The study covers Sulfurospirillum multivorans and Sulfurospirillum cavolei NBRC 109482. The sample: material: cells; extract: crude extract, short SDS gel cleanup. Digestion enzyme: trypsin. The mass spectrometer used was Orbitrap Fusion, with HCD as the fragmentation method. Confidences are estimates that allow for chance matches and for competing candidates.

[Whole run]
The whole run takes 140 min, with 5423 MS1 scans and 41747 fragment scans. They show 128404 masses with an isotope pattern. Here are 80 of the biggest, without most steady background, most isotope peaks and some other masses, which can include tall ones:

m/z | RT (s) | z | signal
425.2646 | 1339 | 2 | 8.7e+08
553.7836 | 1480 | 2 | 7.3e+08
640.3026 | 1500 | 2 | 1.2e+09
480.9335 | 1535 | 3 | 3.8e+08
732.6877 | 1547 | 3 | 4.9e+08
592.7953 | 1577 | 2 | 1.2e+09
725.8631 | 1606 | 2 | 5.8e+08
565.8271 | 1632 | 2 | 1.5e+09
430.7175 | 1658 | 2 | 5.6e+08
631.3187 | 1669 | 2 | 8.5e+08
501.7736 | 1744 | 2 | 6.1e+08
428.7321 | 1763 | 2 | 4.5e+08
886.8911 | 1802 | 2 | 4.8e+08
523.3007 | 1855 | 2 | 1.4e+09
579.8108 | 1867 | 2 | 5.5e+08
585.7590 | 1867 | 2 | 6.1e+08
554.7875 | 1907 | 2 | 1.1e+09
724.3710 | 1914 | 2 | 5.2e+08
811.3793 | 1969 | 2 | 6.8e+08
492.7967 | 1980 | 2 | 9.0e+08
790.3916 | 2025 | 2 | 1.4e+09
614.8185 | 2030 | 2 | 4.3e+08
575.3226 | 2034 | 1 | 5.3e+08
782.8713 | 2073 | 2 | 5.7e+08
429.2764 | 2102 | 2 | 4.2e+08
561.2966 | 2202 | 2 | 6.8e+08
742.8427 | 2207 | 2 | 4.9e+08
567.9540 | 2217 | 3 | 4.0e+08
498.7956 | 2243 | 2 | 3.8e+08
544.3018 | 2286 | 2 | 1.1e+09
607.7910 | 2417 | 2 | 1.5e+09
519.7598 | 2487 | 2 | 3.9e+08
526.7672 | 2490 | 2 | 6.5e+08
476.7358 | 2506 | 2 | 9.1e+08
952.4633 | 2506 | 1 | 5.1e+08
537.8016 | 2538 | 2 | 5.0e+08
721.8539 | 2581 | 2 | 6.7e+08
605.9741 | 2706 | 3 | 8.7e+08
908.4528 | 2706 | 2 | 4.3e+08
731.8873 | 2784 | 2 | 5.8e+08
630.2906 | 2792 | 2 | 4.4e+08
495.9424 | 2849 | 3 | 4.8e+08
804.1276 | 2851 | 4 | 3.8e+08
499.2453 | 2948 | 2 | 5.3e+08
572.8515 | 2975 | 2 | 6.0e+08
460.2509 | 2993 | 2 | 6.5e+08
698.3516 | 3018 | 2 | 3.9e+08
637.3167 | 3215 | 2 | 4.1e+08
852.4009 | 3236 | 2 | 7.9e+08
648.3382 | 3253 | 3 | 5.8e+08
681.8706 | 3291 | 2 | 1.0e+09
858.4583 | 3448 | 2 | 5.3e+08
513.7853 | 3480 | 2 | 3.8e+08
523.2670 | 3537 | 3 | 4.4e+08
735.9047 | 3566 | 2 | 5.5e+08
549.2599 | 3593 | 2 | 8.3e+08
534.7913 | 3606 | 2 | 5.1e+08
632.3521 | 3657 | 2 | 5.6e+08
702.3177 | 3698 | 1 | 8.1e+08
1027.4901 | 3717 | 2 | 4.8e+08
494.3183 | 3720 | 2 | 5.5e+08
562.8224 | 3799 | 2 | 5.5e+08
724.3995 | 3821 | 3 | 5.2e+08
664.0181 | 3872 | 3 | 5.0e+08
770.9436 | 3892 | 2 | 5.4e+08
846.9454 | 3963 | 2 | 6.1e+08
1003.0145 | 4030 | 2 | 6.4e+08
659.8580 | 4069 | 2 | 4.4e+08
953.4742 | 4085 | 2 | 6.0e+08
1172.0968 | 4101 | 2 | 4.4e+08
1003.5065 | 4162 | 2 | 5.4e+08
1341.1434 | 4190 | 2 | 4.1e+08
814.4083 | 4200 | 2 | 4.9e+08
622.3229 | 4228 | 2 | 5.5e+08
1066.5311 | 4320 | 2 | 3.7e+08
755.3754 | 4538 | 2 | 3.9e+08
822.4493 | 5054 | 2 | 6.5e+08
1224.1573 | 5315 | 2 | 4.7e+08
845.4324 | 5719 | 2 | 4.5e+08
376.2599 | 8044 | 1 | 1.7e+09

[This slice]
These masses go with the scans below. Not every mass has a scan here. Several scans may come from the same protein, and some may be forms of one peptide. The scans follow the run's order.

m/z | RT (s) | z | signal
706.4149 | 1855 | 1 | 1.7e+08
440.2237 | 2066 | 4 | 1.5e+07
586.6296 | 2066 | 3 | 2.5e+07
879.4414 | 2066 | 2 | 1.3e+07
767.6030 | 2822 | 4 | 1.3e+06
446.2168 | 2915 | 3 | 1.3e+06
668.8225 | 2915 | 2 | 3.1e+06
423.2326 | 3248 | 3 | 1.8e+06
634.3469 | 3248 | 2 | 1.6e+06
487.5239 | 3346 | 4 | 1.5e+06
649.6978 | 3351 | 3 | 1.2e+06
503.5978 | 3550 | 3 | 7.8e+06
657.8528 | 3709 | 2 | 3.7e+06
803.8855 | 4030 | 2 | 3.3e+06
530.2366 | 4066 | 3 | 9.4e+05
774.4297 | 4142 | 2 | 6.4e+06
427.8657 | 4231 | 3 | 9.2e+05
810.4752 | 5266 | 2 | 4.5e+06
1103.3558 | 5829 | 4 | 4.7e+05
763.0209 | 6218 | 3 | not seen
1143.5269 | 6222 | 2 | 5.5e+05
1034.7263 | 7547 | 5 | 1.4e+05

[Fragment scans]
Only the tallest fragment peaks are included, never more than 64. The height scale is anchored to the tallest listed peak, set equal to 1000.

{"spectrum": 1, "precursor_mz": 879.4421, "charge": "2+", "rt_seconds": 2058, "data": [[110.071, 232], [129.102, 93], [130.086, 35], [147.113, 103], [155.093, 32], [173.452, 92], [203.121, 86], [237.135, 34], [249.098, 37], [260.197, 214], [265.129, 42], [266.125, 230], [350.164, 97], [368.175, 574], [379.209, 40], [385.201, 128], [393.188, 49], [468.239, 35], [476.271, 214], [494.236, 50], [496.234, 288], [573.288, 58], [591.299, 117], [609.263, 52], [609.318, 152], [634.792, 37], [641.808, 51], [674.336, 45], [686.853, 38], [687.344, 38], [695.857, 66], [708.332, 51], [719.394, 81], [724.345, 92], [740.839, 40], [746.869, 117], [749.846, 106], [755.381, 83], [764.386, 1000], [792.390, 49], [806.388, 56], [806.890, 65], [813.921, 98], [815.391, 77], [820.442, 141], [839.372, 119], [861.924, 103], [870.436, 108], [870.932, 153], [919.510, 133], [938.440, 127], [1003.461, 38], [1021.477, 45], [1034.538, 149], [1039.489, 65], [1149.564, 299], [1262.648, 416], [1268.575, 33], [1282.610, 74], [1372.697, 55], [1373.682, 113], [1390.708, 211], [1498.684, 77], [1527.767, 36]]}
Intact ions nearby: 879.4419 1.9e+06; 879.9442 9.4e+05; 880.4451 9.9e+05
Best match: MVHQLDDVTKDSEIK
How sure: 99%
Also possible: none
From: Chemotaxis protein (SMUL_2300, A0AA86DYQ9)
Fragment ions:
147.113 y(1)+
260.197 y(2)+
476.271 y(4)+
591.299 y(5)+
719.394 y(6)+
820.442 y(7)+
919.510 y(8)+
1034.538 y(9)+
1149.564 y(10)+
1262.648 y(11)+
1390.708 y(12)+
695.857 y(12)++
1527.767 y(13)+
764.386 y(13)++
813.921 y(14)++
368.175 b(3)+
496.234 b(4)+
609.318 b(5)+
724.345 b(6)+
839.372 b(7)+
938.440 b(8)+
1039.489 b(9)+
1282.610 b(11)+
641.808 b(11)++
1498.684 b(13)+
749.846 b(13)++
806.388 b(14)++
129.102 y(1)-H2O+
130.086 y(1)-NH3+
573.288 y(5)-H2O+
1372.697 y(12)-H2O+
1373.682 y(12)-NH3+
686.853 y(12)-H2O++
687.344 y(12)-NH3++
755.381 y(13)-H2O++
350.164 b(3)-H2O+
1021.477 b(9)-H2O+
740.839 b(13)-H2O++
203.121 a(2)+
468.239 a(4)+
870.436 precursor-H2O++
870.932 precursor-NH3++
237.135 internal-VH
266.125 internal-HQ
379.209 internal-HQL
494.236 internal-HQLD
110.071 immonium H
806.890 b(14)++ isotope

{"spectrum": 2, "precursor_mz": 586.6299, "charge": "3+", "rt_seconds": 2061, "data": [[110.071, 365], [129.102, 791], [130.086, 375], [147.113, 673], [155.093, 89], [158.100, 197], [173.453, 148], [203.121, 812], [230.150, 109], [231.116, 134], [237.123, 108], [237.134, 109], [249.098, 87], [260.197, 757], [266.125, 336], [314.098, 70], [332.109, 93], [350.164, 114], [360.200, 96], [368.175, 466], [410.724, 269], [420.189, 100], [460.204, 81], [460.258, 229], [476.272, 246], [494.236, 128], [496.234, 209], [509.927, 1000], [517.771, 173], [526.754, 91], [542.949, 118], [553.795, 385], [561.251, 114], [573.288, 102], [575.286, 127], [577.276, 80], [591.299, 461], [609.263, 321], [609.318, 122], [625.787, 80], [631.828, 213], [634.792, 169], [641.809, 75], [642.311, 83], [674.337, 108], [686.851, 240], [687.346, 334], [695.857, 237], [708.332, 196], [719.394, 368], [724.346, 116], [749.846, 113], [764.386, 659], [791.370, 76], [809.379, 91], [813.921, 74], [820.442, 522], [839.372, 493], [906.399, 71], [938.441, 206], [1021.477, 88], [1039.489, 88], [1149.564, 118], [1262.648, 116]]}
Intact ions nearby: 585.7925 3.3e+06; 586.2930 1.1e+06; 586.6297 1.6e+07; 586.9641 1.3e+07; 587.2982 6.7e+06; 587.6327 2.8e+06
The same neutral mass as scan 1, in a different charge state and at about the same time. Recurring here: scan 1's y(5)+, y(6)+, y(7)+, y(10)+, y(11)+, y(12)++, y(13)++ and y(14)++.
Best match: MVHQLDDVTKDSEIK
How sure: 99%
Also possible: none
From: Chemotaxis protein (SMUL_2300, A0AA86DYQ9)
Fragment ions:
147.113 y(1)+
260.197 y(2)+
476.272 y(4)+
591.299 y(5)+
719.394 y(6)+
360.200 y(6)++
820.442 y(7)+
410.724 y(7)++
460.258 y(8)++
517.771 y(9)++
1149.564 y(10)+
575.286 y(10)++
1262.648 y(11)+
631.828 y(11)++
695.857 y(12)++
764.386 y(13)++
509.927 y(13)+++
813.921 y(14)++
542.949 y(14)+++
231.116 b(2)+
368.175 b(3)+
496.234 b(4)+
609.318 b(5)+
724.346 b(6)+
839.372 b(7)+
420.189 b(7)++
938.441 b(8)+
1039.489 b(9)+
641.809 b(11)++
749.846 b(13)++
129.102 y(1)-H2O+
130.086 y(1)-NH3+
573.288 y(5)-H2O+
686.851 y(12)-H2O++
687.346 y(12)-NH3++
350.164 b(3)-H2O+
1021.477 b(9)-H2O+
203.121 a(2)+
230.150 internal-TK
237.134 internal-VH
266.125 internal-HQ
314.098 internal-DSE-H2O
332.109 internal-DSE
460.204 internal-KDSE
494.236 internal-HQLD
110.071 immonium H
642.311 b(11)++ isotope

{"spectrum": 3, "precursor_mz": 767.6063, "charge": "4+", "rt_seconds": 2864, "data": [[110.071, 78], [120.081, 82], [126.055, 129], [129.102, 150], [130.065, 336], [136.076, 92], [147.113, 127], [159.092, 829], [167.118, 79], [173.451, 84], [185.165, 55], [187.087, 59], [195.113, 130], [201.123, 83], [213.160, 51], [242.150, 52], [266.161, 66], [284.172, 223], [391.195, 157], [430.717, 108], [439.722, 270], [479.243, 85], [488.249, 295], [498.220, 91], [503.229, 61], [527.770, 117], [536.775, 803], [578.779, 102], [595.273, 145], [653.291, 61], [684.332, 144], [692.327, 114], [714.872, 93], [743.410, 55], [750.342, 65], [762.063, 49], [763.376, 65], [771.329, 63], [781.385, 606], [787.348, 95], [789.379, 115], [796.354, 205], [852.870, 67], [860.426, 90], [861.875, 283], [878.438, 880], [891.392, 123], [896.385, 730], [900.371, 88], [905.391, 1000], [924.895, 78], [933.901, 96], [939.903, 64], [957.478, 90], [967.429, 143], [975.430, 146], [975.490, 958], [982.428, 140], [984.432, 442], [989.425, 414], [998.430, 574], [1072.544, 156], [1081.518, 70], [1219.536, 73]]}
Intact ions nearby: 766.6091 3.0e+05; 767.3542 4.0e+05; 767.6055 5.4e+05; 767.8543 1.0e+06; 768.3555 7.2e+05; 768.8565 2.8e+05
Best match: AATQMMHEYRPSSTMSWPPPPPTSDHK
How sure: 99%
Also possible: none
From: Chemotaxis protein (SMUL_2300, A0AA86DYQ9)
Fragment ions:
147.113 y(1)+
284.172 y(2)+
684.332 y(6)+
781.385 y(7)+
391.195 y(7)++
878.438 y(8)+
439.722 y(8)++
975.490 y(9)+
488.249 y(9)++
1072.544 y(10)+
536.775 y(10)++
789.379 y(14)++
503.229 b(5)+
771.329 b(7)+
900.371 b(8)+
1219.536 b(10)+
796.354 b(14)++
861.875 b(15)++
905.391 b(16)++
998.430 b(17)++
129.102 y(1)-H2O+
266.161 y(2)-H2O+
763.376 y(7)-H2O+
860.426 y(8)-H2O+
430.717 y(8)-H2O++
957.478 y(9)-H2O+
479.243 y(9)-H2O++
527.770 y(10)-H2O++
787.348 b(14)-H2O++
852.870 b(15)-H2O++
896.385 b(16)-H2O++
989.425 b(17)-H2O++
167.118 internal-PP-CO
195.113 internal-PP
498.220 internal-PPTSD
595.273 internal-PPPTSD
110.071 immonium H
136.076 immonium Y
159.092 immonium W

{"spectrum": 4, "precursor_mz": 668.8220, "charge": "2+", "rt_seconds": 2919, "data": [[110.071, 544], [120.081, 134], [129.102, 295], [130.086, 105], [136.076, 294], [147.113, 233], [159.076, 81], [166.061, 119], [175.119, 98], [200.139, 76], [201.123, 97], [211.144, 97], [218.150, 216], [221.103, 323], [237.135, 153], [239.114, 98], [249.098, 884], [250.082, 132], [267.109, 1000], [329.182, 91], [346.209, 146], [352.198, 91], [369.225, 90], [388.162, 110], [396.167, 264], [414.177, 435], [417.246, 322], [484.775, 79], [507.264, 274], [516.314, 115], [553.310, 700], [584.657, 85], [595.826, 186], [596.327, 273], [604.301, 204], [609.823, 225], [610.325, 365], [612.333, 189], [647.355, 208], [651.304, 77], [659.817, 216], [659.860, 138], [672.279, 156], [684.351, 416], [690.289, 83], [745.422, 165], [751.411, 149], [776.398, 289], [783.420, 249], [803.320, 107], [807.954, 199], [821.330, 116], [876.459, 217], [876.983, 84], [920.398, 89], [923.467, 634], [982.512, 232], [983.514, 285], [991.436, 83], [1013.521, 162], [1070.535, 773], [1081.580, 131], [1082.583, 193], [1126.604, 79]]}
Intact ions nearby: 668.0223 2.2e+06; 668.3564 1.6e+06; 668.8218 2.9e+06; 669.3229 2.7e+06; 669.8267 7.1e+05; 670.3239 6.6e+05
Best match: EHFFEMVAQAK
How sure: 99%
Also possible: none
From: Anthranilate synthase component 1 (trpE, A0AA86AKP1)
Fragment ions:
147.113 y(1)+
218.150 y(2)+
346.209 y(3)+
417.246 y(4)+
516.314 y(5)+
647.355 y(6)+
776.398 y(7)+
923.467 y(8)+
1070.535 y(9)+
604.301 y(10)++
267.109 b(2)+
414.177 b(3)+
690.289 b(5)+
821.330 b(6)+
920.398 b(7)+
991.436 b(8)+
129.102 y(1)-H2O+
130.086 y(1)-NH3+
200.139 y(2)-H2O+
201.123 y(2)-NH3+
329.182 y(3)-NH3+
249.098 b(2)-H2O+
396.167 b(3)-H2O+
672.279 b(5)-H2O+
803.320 b(6)-H2O+
239.114 a(2)+
659.817 precursor-H2O++
110.071 immonium H
120.081 immonium F
Looks chimeric with: YSHLLRPDVHVMPSPPR [z=3] - y(1)+ 175.119, y(3)+ 369.225, b(3)+ 388.162, y(5)+ 553.310, y(6)+ 684.351, y(7)+ 783.420, b(8)+ 982.512, b(9)+ 1081.580

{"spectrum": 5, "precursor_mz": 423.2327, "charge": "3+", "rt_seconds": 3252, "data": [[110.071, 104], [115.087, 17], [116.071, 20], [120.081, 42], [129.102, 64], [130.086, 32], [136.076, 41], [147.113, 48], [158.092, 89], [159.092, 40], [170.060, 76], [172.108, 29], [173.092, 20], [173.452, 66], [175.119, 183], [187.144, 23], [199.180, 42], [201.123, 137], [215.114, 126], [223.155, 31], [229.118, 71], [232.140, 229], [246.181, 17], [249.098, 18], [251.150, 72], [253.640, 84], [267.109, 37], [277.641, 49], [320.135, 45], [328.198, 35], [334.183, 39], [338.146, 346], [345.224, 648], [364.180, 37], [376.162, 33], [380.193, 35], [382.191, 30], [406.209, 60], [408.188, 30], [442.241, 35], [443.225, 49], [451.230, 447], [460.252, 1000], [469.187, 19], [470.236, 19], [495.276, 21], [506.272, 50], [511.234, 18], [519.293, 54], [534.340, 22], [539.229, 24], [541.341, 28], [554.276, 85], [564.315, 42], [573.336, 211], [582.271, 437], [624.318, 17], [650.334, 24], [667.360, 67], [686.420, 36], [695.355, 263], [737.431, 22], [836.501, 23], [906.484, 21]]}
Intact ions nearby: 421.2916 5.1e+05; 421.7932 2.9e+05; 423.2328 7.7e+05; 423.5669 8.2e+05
Best match: AEHLMLIDLGR
How sure: 99%
Also possible: none
From: Anthranilate synthase component 1 (trpE, A0AA86AKP1)
Fragment ions:
175.119 y(1)+
232.140 y(2)+
345.224 y(3)+
460.252 y(4)+
573.336 y(5)+
686.420 y(6)+
338.146 b(3)+
451.230 b(4)+
582.271 b(5)+
695.355 b(6)+
158.092 y(1)-NH3+
215.114 y(2)-NH3+
328.198 y(3)-NH3+
442.241 y(4)-H2O+
443.225 y(4)-NH3+
320.135 b(3)-H2O+
173.092 a(2)+
554.276 a(5)+
667.360 a(6)+
201.123 internal-ID-CO
223.155 internal-HL-CO
229.118 internal-ID
249.098 internal-EH-H2O
251.150 internal-HL
267.109 internal-EH
380.193 internal-EHL
382.191 internal-HLM
495.276 internal-HLML
511.234 internal-EHLM
110.071 immonium H

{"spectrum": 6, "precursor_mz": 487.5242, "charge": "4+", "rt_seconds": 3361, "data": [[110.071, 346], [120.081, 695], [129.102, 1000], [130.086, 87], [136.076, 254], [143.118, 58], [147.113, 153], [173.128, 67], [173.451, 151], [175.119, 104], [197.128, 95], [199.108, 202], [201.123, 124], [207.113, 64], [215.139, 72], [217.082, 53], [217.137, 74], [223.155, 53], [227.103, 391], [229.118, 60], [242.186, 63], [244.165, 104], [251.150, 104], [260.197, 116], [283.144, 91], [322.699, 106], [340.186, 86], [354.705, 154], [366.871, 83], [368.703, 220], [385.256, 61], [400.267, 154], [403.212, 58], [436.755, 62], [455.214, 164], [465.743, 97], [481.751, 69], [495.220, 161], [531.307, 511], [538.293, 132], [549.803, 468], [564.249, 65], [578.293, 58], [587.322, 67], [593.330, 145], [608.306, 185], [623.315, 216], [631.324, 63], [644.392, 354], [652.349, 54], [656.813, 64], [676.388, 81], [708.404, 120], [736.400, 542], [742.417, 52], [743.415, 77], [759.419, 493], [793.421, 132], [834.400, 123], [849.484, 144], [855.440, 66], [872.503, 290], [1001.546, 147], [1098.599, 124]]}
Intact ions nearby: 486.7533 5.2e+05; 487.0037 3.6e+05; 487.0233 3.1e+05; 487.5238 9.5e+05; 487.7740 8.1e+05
Best match: LKDELHIPEIDLMRPK
How sure: 98%
Also possible: none
From: Anthranilate synthase component 1 (trpE, A0AA86AKP1)
Fragment ions:
147.113 y(1)+
244.165 y(2)+
400.267 y(3)+
531.307 y(4)+
644.392 y(5)+
322.699 y(5)++
759.419 y(6)+
872.503 y(7)+
436.755 y(7)++
1001.546 y(8)+
1098.599 y(9)+
549.803 y(9)++
366.871 y(9)+++
242.186 b(2)+
736.400 b(6)+
368.703 b(6)++
849.484 b(7)+
538.293 b(9)++
652.349 b(11)++
129.102 y(1)-H2O+
130.086 y(1)-NH3+
340.186 b(3)-NH3+
708.404 a(6)+
199.108 internal-PE-CO
201.123 internal-ID-CO
223.155 internal-LH-CO
227.103 internal-PE
229.118 internal-ID
251.150 internal-LH
455.214 internal-PEID
495.220 internal-DELH
110.071 immonium H

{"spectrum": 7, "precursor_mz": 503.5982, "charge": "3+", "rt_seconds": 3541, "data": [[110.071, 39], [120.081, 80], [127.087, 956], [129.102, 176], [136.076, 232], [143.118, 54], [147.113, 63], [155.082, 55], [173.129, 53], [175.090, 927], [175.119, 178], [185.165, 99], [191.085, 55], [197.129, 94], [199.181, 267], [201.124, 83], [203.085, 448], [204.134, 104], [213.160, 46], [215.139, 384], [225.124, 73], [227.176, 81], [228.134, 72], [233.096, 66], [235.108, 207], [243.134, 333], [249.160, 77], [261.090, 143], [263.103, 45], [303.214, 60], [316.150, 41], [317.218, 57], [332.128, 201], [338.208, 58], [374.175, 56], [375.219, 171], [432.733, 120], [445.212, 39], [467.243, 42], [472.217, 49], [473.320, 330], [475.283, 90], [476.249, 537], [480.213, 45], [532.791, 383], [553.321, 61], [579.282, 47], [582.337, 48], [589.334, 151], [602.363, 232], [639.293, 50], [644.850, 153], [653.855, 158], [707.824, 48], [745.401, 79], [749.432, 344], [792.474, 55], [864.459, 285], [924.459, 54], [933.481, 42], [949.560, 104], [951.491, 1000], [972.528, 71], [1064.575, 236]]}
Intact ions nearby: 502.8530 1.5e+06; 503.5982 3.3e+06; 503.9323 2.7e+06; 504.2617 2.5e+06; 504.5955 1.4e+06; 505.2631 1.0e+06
Best match: AMELISDFEGLKR
How sure: 99%
Also possible: none
From: Anthranilate synthase component 1 (trpE, A0AA86AKP1)
Fragment ions:
175.119 y(1)+
303.214 y(2)+
473.320 y(4)+
602.363 y(5)+
749.432 y(6)+
375.219 y(6)++
864.459 y(7)+
432.733 y(7)++
951.491 y(8)+
476.249 y(8)++
1064.575 y(9)+
532.791 y(9)++
589.334 y(10)++
653.855 y(11)++
203.085 b(2)+
332.128 b(3)+
445.212 b(4)+
933.481 y(8)-H2O+
467.243 y(8)-H2O++
644.850 y(11)-H2O++
175.090 a(2)+
173.129 internal-IS-CO
199.181 internal-LI-CO
201.124 internal-IS
215.139 internal-EL-CO
225.124 internal-EL-H2O
227.176 internal-LI
233.096 internal-ME-CO
235.108 internal-DF-CO
243.134 internal-EL
261.090 internal-ME
263.103 internal-DF
316.150 internal-ISD
374.175 internal-MEL
120.081 immonium F

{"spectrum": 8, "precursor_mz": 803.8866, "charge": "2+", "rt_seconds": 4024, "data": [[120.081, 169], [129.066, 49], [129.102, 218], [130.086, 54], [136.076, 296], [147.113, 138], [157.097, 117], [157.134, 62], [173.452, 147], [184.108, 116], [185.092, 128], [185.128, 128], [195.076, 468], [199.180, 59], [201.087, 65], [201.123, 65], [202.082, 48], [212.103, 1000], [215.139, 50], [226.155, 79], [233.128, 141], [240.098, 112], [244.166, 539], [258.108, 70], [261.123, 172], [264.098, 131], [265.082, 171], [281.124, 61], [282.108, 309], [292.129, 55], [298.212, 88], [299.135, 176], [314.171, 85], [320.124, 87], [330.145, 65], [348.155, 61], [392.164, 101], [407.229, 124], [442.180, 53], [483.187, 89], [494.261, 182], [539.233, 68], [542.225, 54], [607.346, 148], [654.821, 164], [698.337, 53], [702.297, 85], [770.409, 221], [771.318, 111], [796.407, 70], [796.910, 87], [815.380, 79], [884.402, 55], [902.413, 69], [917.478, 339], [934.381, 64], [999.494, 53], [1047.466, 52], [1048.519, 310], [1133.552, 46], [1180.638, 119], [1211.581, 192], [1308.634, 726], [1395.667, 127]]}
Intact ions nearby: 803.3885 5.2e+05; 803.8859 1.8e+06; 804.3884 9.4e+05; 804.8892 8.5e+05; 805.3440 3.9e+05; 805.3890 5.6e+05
Best match: NPSPYMFYLSYPK
How sure: 99%
Also possible: none
From: Anthranilate synthase component 1 (trpE, A0AA86AKP1)
Fragment ions:
147.113 y(1)+
244.166 y(2)+
407.229 y(3)+
494.261 y(4)+
607.346 y(5)+
770.409 y(6)+
917.478 y(7)+
1048.519 y(8)+
1211.581 y(9)+
1308.634 y(10)+
654.821 y(10)++
1395.667 y(11)+
698.337 y(11)++
212.103 b(2)+
299.135 b(3)+
129.102 y(1)-H2O+
130.086 y(1)-NH3+
226.155 y(2)-H2O+
195.076 b(2)-NH3+
281.124 b(3)-H2O+
282.108 b(3)-NH3+
542.225 b(5)-NH3+
184.108 a(2)+
157.097 internal-PS-CO
185.092 internal-PS
201.123 internal-LS
233.128 internal-PY-CO
261.123 internal-PY
330.145 internal-SPY-H2O
348.155 internal-SPY
392.164 internal-PYM
442.180 internal-YMF
539.233 internal-PYMF
702.297 internal-PYMFY
815.380 internal-PYMFYL
120.081 immonium F
136.076 immonium Y

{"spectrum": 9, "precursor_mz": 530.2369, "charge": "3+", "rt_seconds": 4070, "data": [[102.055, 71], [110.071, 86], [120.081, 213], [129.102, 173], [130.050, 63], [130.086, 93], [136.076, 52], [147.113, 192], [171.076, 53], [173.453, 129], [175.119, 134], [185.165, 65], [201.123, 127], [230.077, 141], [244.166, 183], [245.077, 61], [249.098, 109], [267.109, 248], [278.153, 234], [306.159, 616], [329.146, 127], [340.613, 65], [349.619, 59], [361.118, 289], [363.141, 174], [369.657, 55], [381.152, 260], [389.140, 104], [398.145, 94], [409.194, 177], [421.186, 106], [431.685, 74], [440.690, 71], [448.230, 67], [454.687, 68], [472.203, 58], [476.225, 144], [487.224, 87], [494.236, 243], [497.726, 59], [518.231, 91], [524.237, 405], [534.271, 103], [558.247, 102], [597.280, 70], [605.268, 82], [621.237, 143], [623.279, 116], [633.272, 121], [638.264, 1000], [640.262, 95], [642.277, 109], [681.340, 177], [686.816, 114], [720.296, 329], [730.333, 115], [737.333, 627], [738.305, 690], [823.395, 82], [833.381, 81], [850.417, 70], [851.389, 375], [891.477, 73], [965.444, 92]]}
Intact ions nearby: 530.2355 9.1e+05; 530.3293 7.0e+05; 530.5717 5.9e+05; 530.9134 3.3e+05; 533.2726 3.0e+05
Best match: no confident match
Some peaks fit a peptide that may have been co-isolated: EHNLEDLVNDMMK [z=3] - y(1)+ 147.113, b(2)+ 267.109, y(2)+ 278.153, b(3)+ 381.152, y(3)+ 409.194, b(4)+ 494.236, b(5)+ 623.279, y(5)+ 638.264, y(6)+ 737.333, b(6)+ 738.305, y(7)+ 850.417, b(7)+ 851.389, y(8)+ 965.444

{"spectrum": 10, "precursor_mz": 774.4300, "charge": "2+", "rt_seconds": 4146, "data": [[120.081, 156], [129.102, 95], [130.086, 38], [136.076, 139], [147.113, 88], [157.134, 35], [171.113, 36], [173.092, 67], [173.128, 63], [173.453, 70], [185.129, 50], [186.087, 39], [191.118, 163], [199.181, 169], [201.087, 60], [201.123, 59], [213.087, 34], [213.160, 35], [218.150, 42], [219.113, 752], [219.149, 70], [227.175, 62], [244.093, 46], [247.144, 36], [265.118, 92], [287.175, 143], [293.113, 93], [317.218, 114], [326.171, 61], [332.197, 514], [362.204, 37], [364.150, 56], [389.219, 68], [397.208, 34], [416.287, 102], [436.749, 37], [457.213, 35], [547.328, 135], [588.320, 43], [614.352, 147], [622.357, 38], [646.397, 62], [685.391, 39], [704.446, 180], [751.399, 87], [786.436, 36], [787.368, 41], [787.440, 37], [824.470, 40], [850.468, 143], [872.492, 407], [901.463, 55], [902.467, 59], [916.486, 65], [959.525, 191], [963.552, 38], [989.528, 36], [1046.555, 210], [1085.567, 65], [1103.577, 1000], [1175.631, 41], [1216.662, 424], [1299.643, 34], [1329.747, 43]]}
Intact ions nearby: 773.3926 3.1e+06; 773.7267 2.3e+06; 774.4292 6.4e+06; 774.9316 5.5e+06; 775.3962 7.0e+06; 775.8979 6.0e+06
Best match: FAIIGSSPEVMVGLK
How sure: 99%
Also possible: none
From: Anthranilate synthase component 1 (trpE, A0AA86AKP1)
Fragment ions:
147.113 y(1)+
317.218 y(3)+
416.287 y(4)+
547.328 y(5)+
646.397 y(6)+
872.492 y(8)+
436.749 y(8)++
959.525 y(9)+
1046.555 y(10)+
1103.577 y(11)+
1216.662 y(12)+
1329.747 y(13)+
219.113 b(2)+
332.197 b(3)+
902.467 b(9)+
129.102 y(1)-H2O+
130.086 y(1)-NH3+
1085.567 y(11)-H2O+
191.118 a(2)+
157.134 internal-AI-CO
171.113 internal-IG
185.129 internal-AI
199.181 internal-II-CO
227.175 internal-II
326.171 internal-PEV
457.213 internal-PEVM
120.081 immonium F
Looks chimeric with: FVTLDVANAEAGDLDTAPLGEAK [z=3] - y(2)+ 218.150, b(2)+ 247.144, y(6)+ 614.352, y(7)+ 685.391, y(8)+ 786.436, y(9)+ 901.463

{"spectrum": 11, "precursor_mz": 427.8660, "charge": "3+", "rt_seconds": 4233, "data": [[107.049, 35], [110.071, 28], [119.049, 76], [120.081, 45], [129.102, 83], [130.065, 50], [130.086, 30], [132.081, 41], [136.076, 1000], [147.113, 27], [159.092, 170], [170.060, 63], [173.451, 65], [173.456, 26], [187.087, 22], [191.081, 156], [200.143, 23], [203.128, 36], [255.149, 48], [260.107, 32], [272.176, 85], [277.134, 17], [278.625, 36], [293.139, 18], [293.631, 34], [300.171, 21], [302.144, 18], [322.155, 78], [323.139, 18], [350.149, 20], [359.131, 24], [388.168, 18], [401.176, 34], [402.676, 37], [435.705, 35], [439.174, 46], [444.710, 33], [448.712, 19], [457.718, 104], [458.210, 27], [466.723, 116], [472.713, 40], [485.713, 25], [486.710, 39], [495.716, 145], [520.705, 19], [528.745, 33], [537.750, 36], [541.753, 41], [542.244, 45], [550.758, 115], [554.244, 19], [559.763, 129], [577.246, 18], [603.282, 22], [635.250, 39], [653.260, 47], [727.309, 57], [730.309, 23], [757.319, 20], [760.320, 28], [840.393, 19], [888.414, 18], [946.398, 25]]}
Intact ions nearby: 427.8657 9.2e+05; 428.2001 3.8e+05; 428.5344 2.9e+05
Best match: unidentified

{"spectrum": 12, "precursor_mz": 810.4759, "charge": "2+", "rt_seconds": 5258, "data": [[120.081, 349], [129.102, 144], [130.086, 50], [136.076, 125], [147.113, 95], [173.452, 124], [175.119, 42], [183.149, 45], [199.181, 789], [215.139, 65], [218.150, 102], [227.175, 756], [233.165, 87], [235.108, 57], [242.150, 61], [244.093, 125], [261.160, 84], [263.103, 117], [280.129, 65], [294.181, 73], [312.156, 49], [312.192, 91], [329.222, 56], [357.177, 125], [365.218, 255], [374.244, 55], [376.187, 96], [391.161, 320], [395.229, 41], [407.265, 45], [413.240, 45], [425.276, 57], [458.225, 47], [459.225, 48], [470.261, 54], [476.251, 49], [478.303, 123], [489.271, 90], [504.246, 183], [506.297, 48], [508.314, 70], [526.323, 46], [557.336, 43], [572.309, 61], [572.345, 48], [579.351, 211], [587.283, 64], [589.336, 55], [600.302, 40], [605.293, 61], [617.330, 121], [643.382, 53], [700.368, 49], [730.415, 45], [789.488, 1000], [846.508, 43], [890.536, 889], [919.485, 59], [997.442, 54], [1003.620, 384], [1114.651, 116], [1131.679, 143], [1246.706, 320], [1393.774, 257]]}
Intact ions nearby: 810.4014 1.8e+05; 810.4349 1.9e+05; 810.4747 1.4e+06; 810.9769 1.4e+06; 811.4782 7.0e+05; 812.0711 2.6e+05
Best match: ILFDQLTPITIFAK
How sure: 99%
Also possible: none
From: Anthranilate synthase component 1 (trpE, A0AA86AKP1)
Fragment ions:
147.113 y(1)+
218.150 y(2)+
365.218 y(3)+
478.303 y(4)+
579.351 y(5)+
789.488 y(7)+
890.536 y(8)+
1003.620 y(9)+
1131.679 y(10)+
1246.706 y(11)+
1393.774 y(12)+
227.175 b(2)+
374.244 b(3)+
489.271 b(4)+
617.330 b(5)+
730.415 b(6)+
129.102 y(1)-H2O+
130.086 y(1)-NH3+
1114.651 y(10)-NH3+
557.336 y(10)-H2O++
600.302 b(5)-NH3+
199.181 a(2)+
589.336 a(5)+
215.139 internal-LT
233.165 internal-LF-CO
235.108 internal-FD-CO
242.150 internal-QL
244.093 internal-DQ
261.160 internal-LF
263.103 internal-FD
294.181 internal-LTP-H2O
312.192 internal-LTP
357.177 internal-DQL
376.187 internal-LFD
391.161 internal-FDQ
413.240 internal-TPIT
425.276 internal-LTPI
458.225 internal-DQLT
504.246 internal-LFDQ
572.345 internal-PITIF
643.382 internal-PITIFA
120.081 immonium F

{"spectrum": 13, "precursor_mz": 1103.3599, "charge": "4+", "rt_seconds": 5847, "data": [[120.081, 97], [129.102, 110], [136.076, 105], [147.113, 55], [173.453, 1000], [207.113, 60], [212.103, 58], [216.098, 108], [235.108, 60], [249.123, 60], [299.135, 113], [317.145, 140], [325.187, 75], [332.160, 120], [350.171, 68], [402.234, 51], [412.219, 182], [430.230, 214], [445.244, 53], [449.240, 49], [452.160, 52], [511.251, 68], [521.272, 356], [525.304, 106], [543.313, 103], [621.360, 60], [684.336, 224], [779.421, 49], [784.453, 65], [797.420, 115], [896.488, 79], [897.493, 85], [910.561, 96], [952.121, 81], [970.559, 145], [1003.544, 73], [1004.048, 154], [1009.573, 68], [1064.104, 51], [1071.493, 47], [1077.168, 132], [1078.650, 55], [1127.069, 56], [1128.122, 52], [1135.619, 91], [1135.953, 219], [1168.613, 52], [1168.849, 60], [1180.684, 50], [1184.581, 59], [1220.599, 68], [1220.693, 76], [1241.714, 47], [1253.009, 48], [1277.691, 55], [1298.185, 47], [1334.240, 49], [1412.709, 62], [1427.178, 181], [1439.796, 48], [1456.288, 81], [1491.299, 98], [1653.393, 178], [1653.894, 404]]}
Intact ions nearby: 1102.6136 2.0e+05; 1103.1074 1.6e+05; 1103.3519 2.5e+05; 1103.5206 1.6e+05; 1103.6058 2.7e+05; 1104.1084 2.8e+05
Best match: TNTLILTTFVPNIADQLDAIESTLKEPHIHIPIQTAVVDK with an M+1 precursor
How sure: 85%
Also possible: none
From: Anthranilate synthase component 1 (trpE, A0AA86AKP1)
Fragment ions:
147.113 y(1)+
970.559 y(9)+
1220.693 y(11)+
784.453 y(14)++
1128.122 y(20)++
1277.691 y(23)++
1334.240 y(24)++
1491.299 y(27)++
1653.393 y(30)++
1135.619 y(31)+++
216.098 b(2)+
317.145 b(3)+
430.230 b(4)+
543.313 b(5)+
129.102 y(1)-H2O+
299.135 b(3)-H2O+
412.219 b(4)-H2O+
525.304 b(5)-H2O+
402.234 a(4)+
325.187 internal-PNI
332.160 internal-TTF-H2O
350.171 internal-TTF
445.244 internal-TFVP
449.240 internal-TTFV
511.251 internal-PNIAD
120.081 immonium F
1135.953 y(31)+++ isotope
1653.894 y(30)++ isotope

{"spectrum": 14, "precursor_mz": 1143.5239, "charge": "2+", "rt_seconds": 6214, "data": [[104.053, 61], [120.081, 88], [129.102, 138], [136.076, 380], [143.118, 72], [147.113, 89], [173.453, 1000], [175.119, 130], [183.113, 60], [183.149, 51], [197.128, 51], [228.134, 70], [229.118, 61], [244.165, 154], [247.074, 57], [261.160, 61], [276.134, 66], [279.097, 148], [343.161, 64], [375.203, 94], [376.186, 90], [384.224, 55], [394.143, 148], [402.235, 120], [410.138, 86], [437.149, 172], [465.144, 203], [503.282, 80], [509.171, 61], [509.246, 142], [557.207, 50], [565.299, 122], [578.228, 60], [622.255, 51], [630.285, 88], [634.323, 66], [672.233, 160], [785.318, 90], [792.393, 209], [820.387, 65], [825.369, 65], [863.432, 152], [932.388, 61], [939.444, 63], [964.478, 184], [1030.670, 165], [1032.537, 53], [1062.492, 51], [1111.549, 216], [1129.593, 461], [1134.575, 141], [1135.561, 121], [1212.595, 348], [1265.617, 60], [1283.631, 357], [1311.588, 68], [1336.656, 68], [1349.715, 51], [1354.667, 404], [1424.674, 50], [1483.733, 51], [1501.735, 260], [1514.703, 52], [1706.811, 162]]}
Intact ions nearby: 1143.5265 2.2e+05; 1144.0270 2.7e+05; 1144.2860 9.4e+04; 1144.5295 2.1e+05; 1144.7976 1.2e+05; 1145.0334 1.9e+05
Best match: YDMFDLFAATFTAGTMTGTPK
How sure: 99%
Also possible: none
From: Anthranilate synthase component 1 (trpE, A0AA86AKP1)
Fragment ions:
147.113 y(1)+
244.165 y(2)+
402.235 y(4)+
503.282 y(5)+
634.323 y(6)+
792.393 y(8)+
863.432 y(9)+
964.478 y(10)+
1111.549 y(11)+
1212.595 y(12)+
1283.631 y(13)+
1354.667 y(14)+
1501.735 y(15)+
279.097 b(2)+
410.138 b(3)+
557.207 b(4)+
672.233 b(5)+
785.318 b(6)+
932.388 b(7)+
129.102 y(1)-H2O+
384.224 y(4)-H2O+
1265.617 y(13)-H2O+
1336.656 y(14)-H2O+
1483.733 y(15)-H2O+
229.118 internal-DL
247.074 internal-DM
261.160 internal-LF
376.186 internal-FDL
394.143 internal-DMF
509.171 internal-DMFD
104.053 immonium M
120.081 immonium F
136.076 immonium Y

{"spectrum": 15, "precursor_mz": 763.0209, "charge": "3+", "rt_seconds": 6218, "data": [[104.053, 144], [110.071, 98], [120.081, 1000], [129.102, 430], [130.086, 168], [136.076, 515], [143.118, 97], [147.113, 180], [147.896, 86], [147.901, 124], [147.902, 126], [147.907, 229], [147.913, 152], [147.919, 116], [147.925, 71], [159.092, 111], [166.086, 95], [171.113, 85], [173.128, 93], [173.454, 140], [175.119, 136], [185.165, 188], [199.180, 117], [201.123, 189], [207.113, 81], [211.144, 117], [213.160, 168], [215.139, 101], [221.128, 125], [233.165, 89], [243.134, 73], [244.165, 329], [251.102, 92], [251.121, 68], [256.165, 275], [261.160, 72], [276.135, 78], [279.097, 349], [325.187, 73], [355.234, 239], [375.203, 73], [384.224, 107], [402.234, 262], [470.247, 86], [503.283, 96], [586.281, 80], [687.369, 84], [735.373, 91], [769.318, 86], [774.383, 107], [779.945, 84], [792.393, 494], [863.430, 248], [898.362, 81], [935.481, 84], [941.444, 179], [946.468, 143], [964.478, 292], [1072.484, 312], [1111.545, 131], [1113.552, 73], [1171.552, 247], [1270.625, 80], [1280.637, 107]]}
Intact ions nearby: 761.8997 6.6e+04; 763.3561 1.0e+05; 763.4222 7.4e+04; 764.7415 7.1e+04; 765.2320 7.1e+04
Best match: YDMFDLFAATFTAGTMTGTPK with an M+1 precursor
How sure: 99%
Also possible: none
From: Anthranilate synthase component 1 (trpE, A0AA86AKP1)
Fragment ions:
147.113 y(1)+
244.165 y(2)+
402.234 y(4)+
503.283 y(5)+
735.373 y(7)+
792.393 y(8)+
863.430 y(9)+
964.478 y(10)+
1111.545 y(11)+
279.097 b(2)+
129.102 y(1)-H2O+
130.086 y(1)-NH3+
384.224 y(4)-H2O+
774.383 y(8)-H2O+
946.468 y(10)-H2O+
251.102 a(2)+
233.165 internal-LF-CO
261.160 internal-LF
104.053 immonium M
120.081 immonium F
136.076 immonium Y

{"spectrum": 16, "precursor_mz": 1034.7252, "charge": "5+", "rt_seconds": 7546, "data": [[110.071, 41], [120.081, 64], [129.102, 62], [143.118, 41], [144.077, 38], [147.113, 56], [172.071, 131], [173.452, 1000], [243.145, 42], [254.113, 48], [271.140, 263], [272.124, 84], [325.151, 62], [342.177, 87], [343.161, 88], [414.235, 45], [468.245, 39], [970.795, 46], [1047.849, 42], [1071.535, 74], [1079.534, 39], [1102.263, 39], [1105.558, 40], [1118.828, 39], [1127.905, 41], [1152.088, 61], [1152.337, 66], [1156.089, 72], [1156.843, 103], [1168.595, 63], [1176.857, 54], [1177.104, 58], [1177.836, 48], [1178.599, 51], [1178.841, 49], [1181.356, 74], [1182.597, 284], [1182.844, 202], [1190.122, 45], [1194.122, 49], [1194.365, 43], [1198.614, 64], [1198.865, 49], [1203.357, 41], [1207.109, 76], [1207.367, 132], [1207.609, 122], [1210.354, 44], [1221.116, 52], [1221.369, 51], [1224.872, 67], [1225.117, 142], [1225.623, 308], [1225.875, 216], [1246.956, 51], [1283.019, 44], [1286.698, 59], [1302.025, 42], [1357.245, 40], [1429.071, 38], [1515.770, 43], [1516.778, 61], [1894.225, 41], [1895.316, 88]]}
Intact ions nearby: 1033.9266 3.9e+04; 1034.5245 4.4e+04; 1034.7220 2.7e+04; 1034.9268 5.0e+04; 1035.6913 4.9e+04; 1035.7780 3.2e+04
Best match: not identified

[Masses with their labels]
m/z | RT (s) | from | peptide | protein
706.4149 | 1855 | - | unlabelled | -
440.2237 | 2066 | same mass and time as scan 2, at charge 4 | MVHQLDDVTKDSEIK | Chemotaxis protein (A0AA86DYQ9)
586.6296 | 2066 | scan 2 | MVHQLDDVTKDSEIK | Chemotaxis protein (A0AA86DYQ9)
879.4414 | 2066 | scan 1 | MVHQLDDVTKDSEIK | Chemotaxis protein (A0AA86DYQ9)
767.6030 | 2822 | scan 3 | AATQMMHEYRPSSTMSWPPPPPTSDHK | Chemotaxis protein (A0AA86DYQ9)
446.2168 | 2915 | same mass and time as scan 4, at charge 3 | EHFFEMVAQAK | trpE
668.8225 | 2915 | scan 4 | EHFFEMVAQAK | trpE
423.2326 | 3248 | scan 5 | AEHLMLIDLGR | trpE
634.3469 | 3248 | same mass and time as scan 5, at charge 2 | AEHLMLIDLGR | trpE
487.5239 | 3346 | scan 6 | LKDELHIPEIDLMRPK | trpE
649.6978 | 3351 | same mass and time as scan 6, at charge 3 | LKDELHIPEIDLMRPK | trpE
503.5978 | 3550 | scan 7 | AMELISDFEGLKR | trpE
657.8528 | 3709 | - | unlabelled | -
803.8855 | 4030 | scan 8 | NPSPYMFYLSYPK | trpE
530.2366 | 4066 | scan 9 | unlabelled | -
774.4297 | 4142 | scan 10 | FAIIGSSPEVMVGLK | trpE
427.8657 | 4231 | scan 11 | unlabelled | -
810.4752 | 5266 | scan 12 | ILFDQLTPITIFAK | trpE
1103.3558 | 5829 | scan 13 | TNTLILTTFVPNIADQLDAIESTLKEPHIHIPIQTAVVDK with an M+1 precursor | trpE
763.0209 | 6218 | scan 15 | YDMFDLFAATFTAGTMTGTPK with an M+1 precursor | trpE
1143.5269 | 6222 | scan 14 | YDMFDLFAATFTAGTMTGTPK | trpE
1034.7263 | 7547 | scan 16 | unlabelled | -

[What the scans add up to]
- Scans 1, 2 and 3: 2 peptides of Chemotaxis protein (SMUL_2300, A0AA86DYQ9). These scans cover residues 51-92 of its 245 residues.
- Scans 4, 5, 6, 7, 8, 10, 12, 13, 14 and 15: 9 peptides of Anthranilate synthase component 1 (trpE, A0AA86AKP1). These scans cover residues 7-20, 132-147, 156-195, 205-215, 251-278, 315-325, 366-386 and 389-401 of its 470 residues.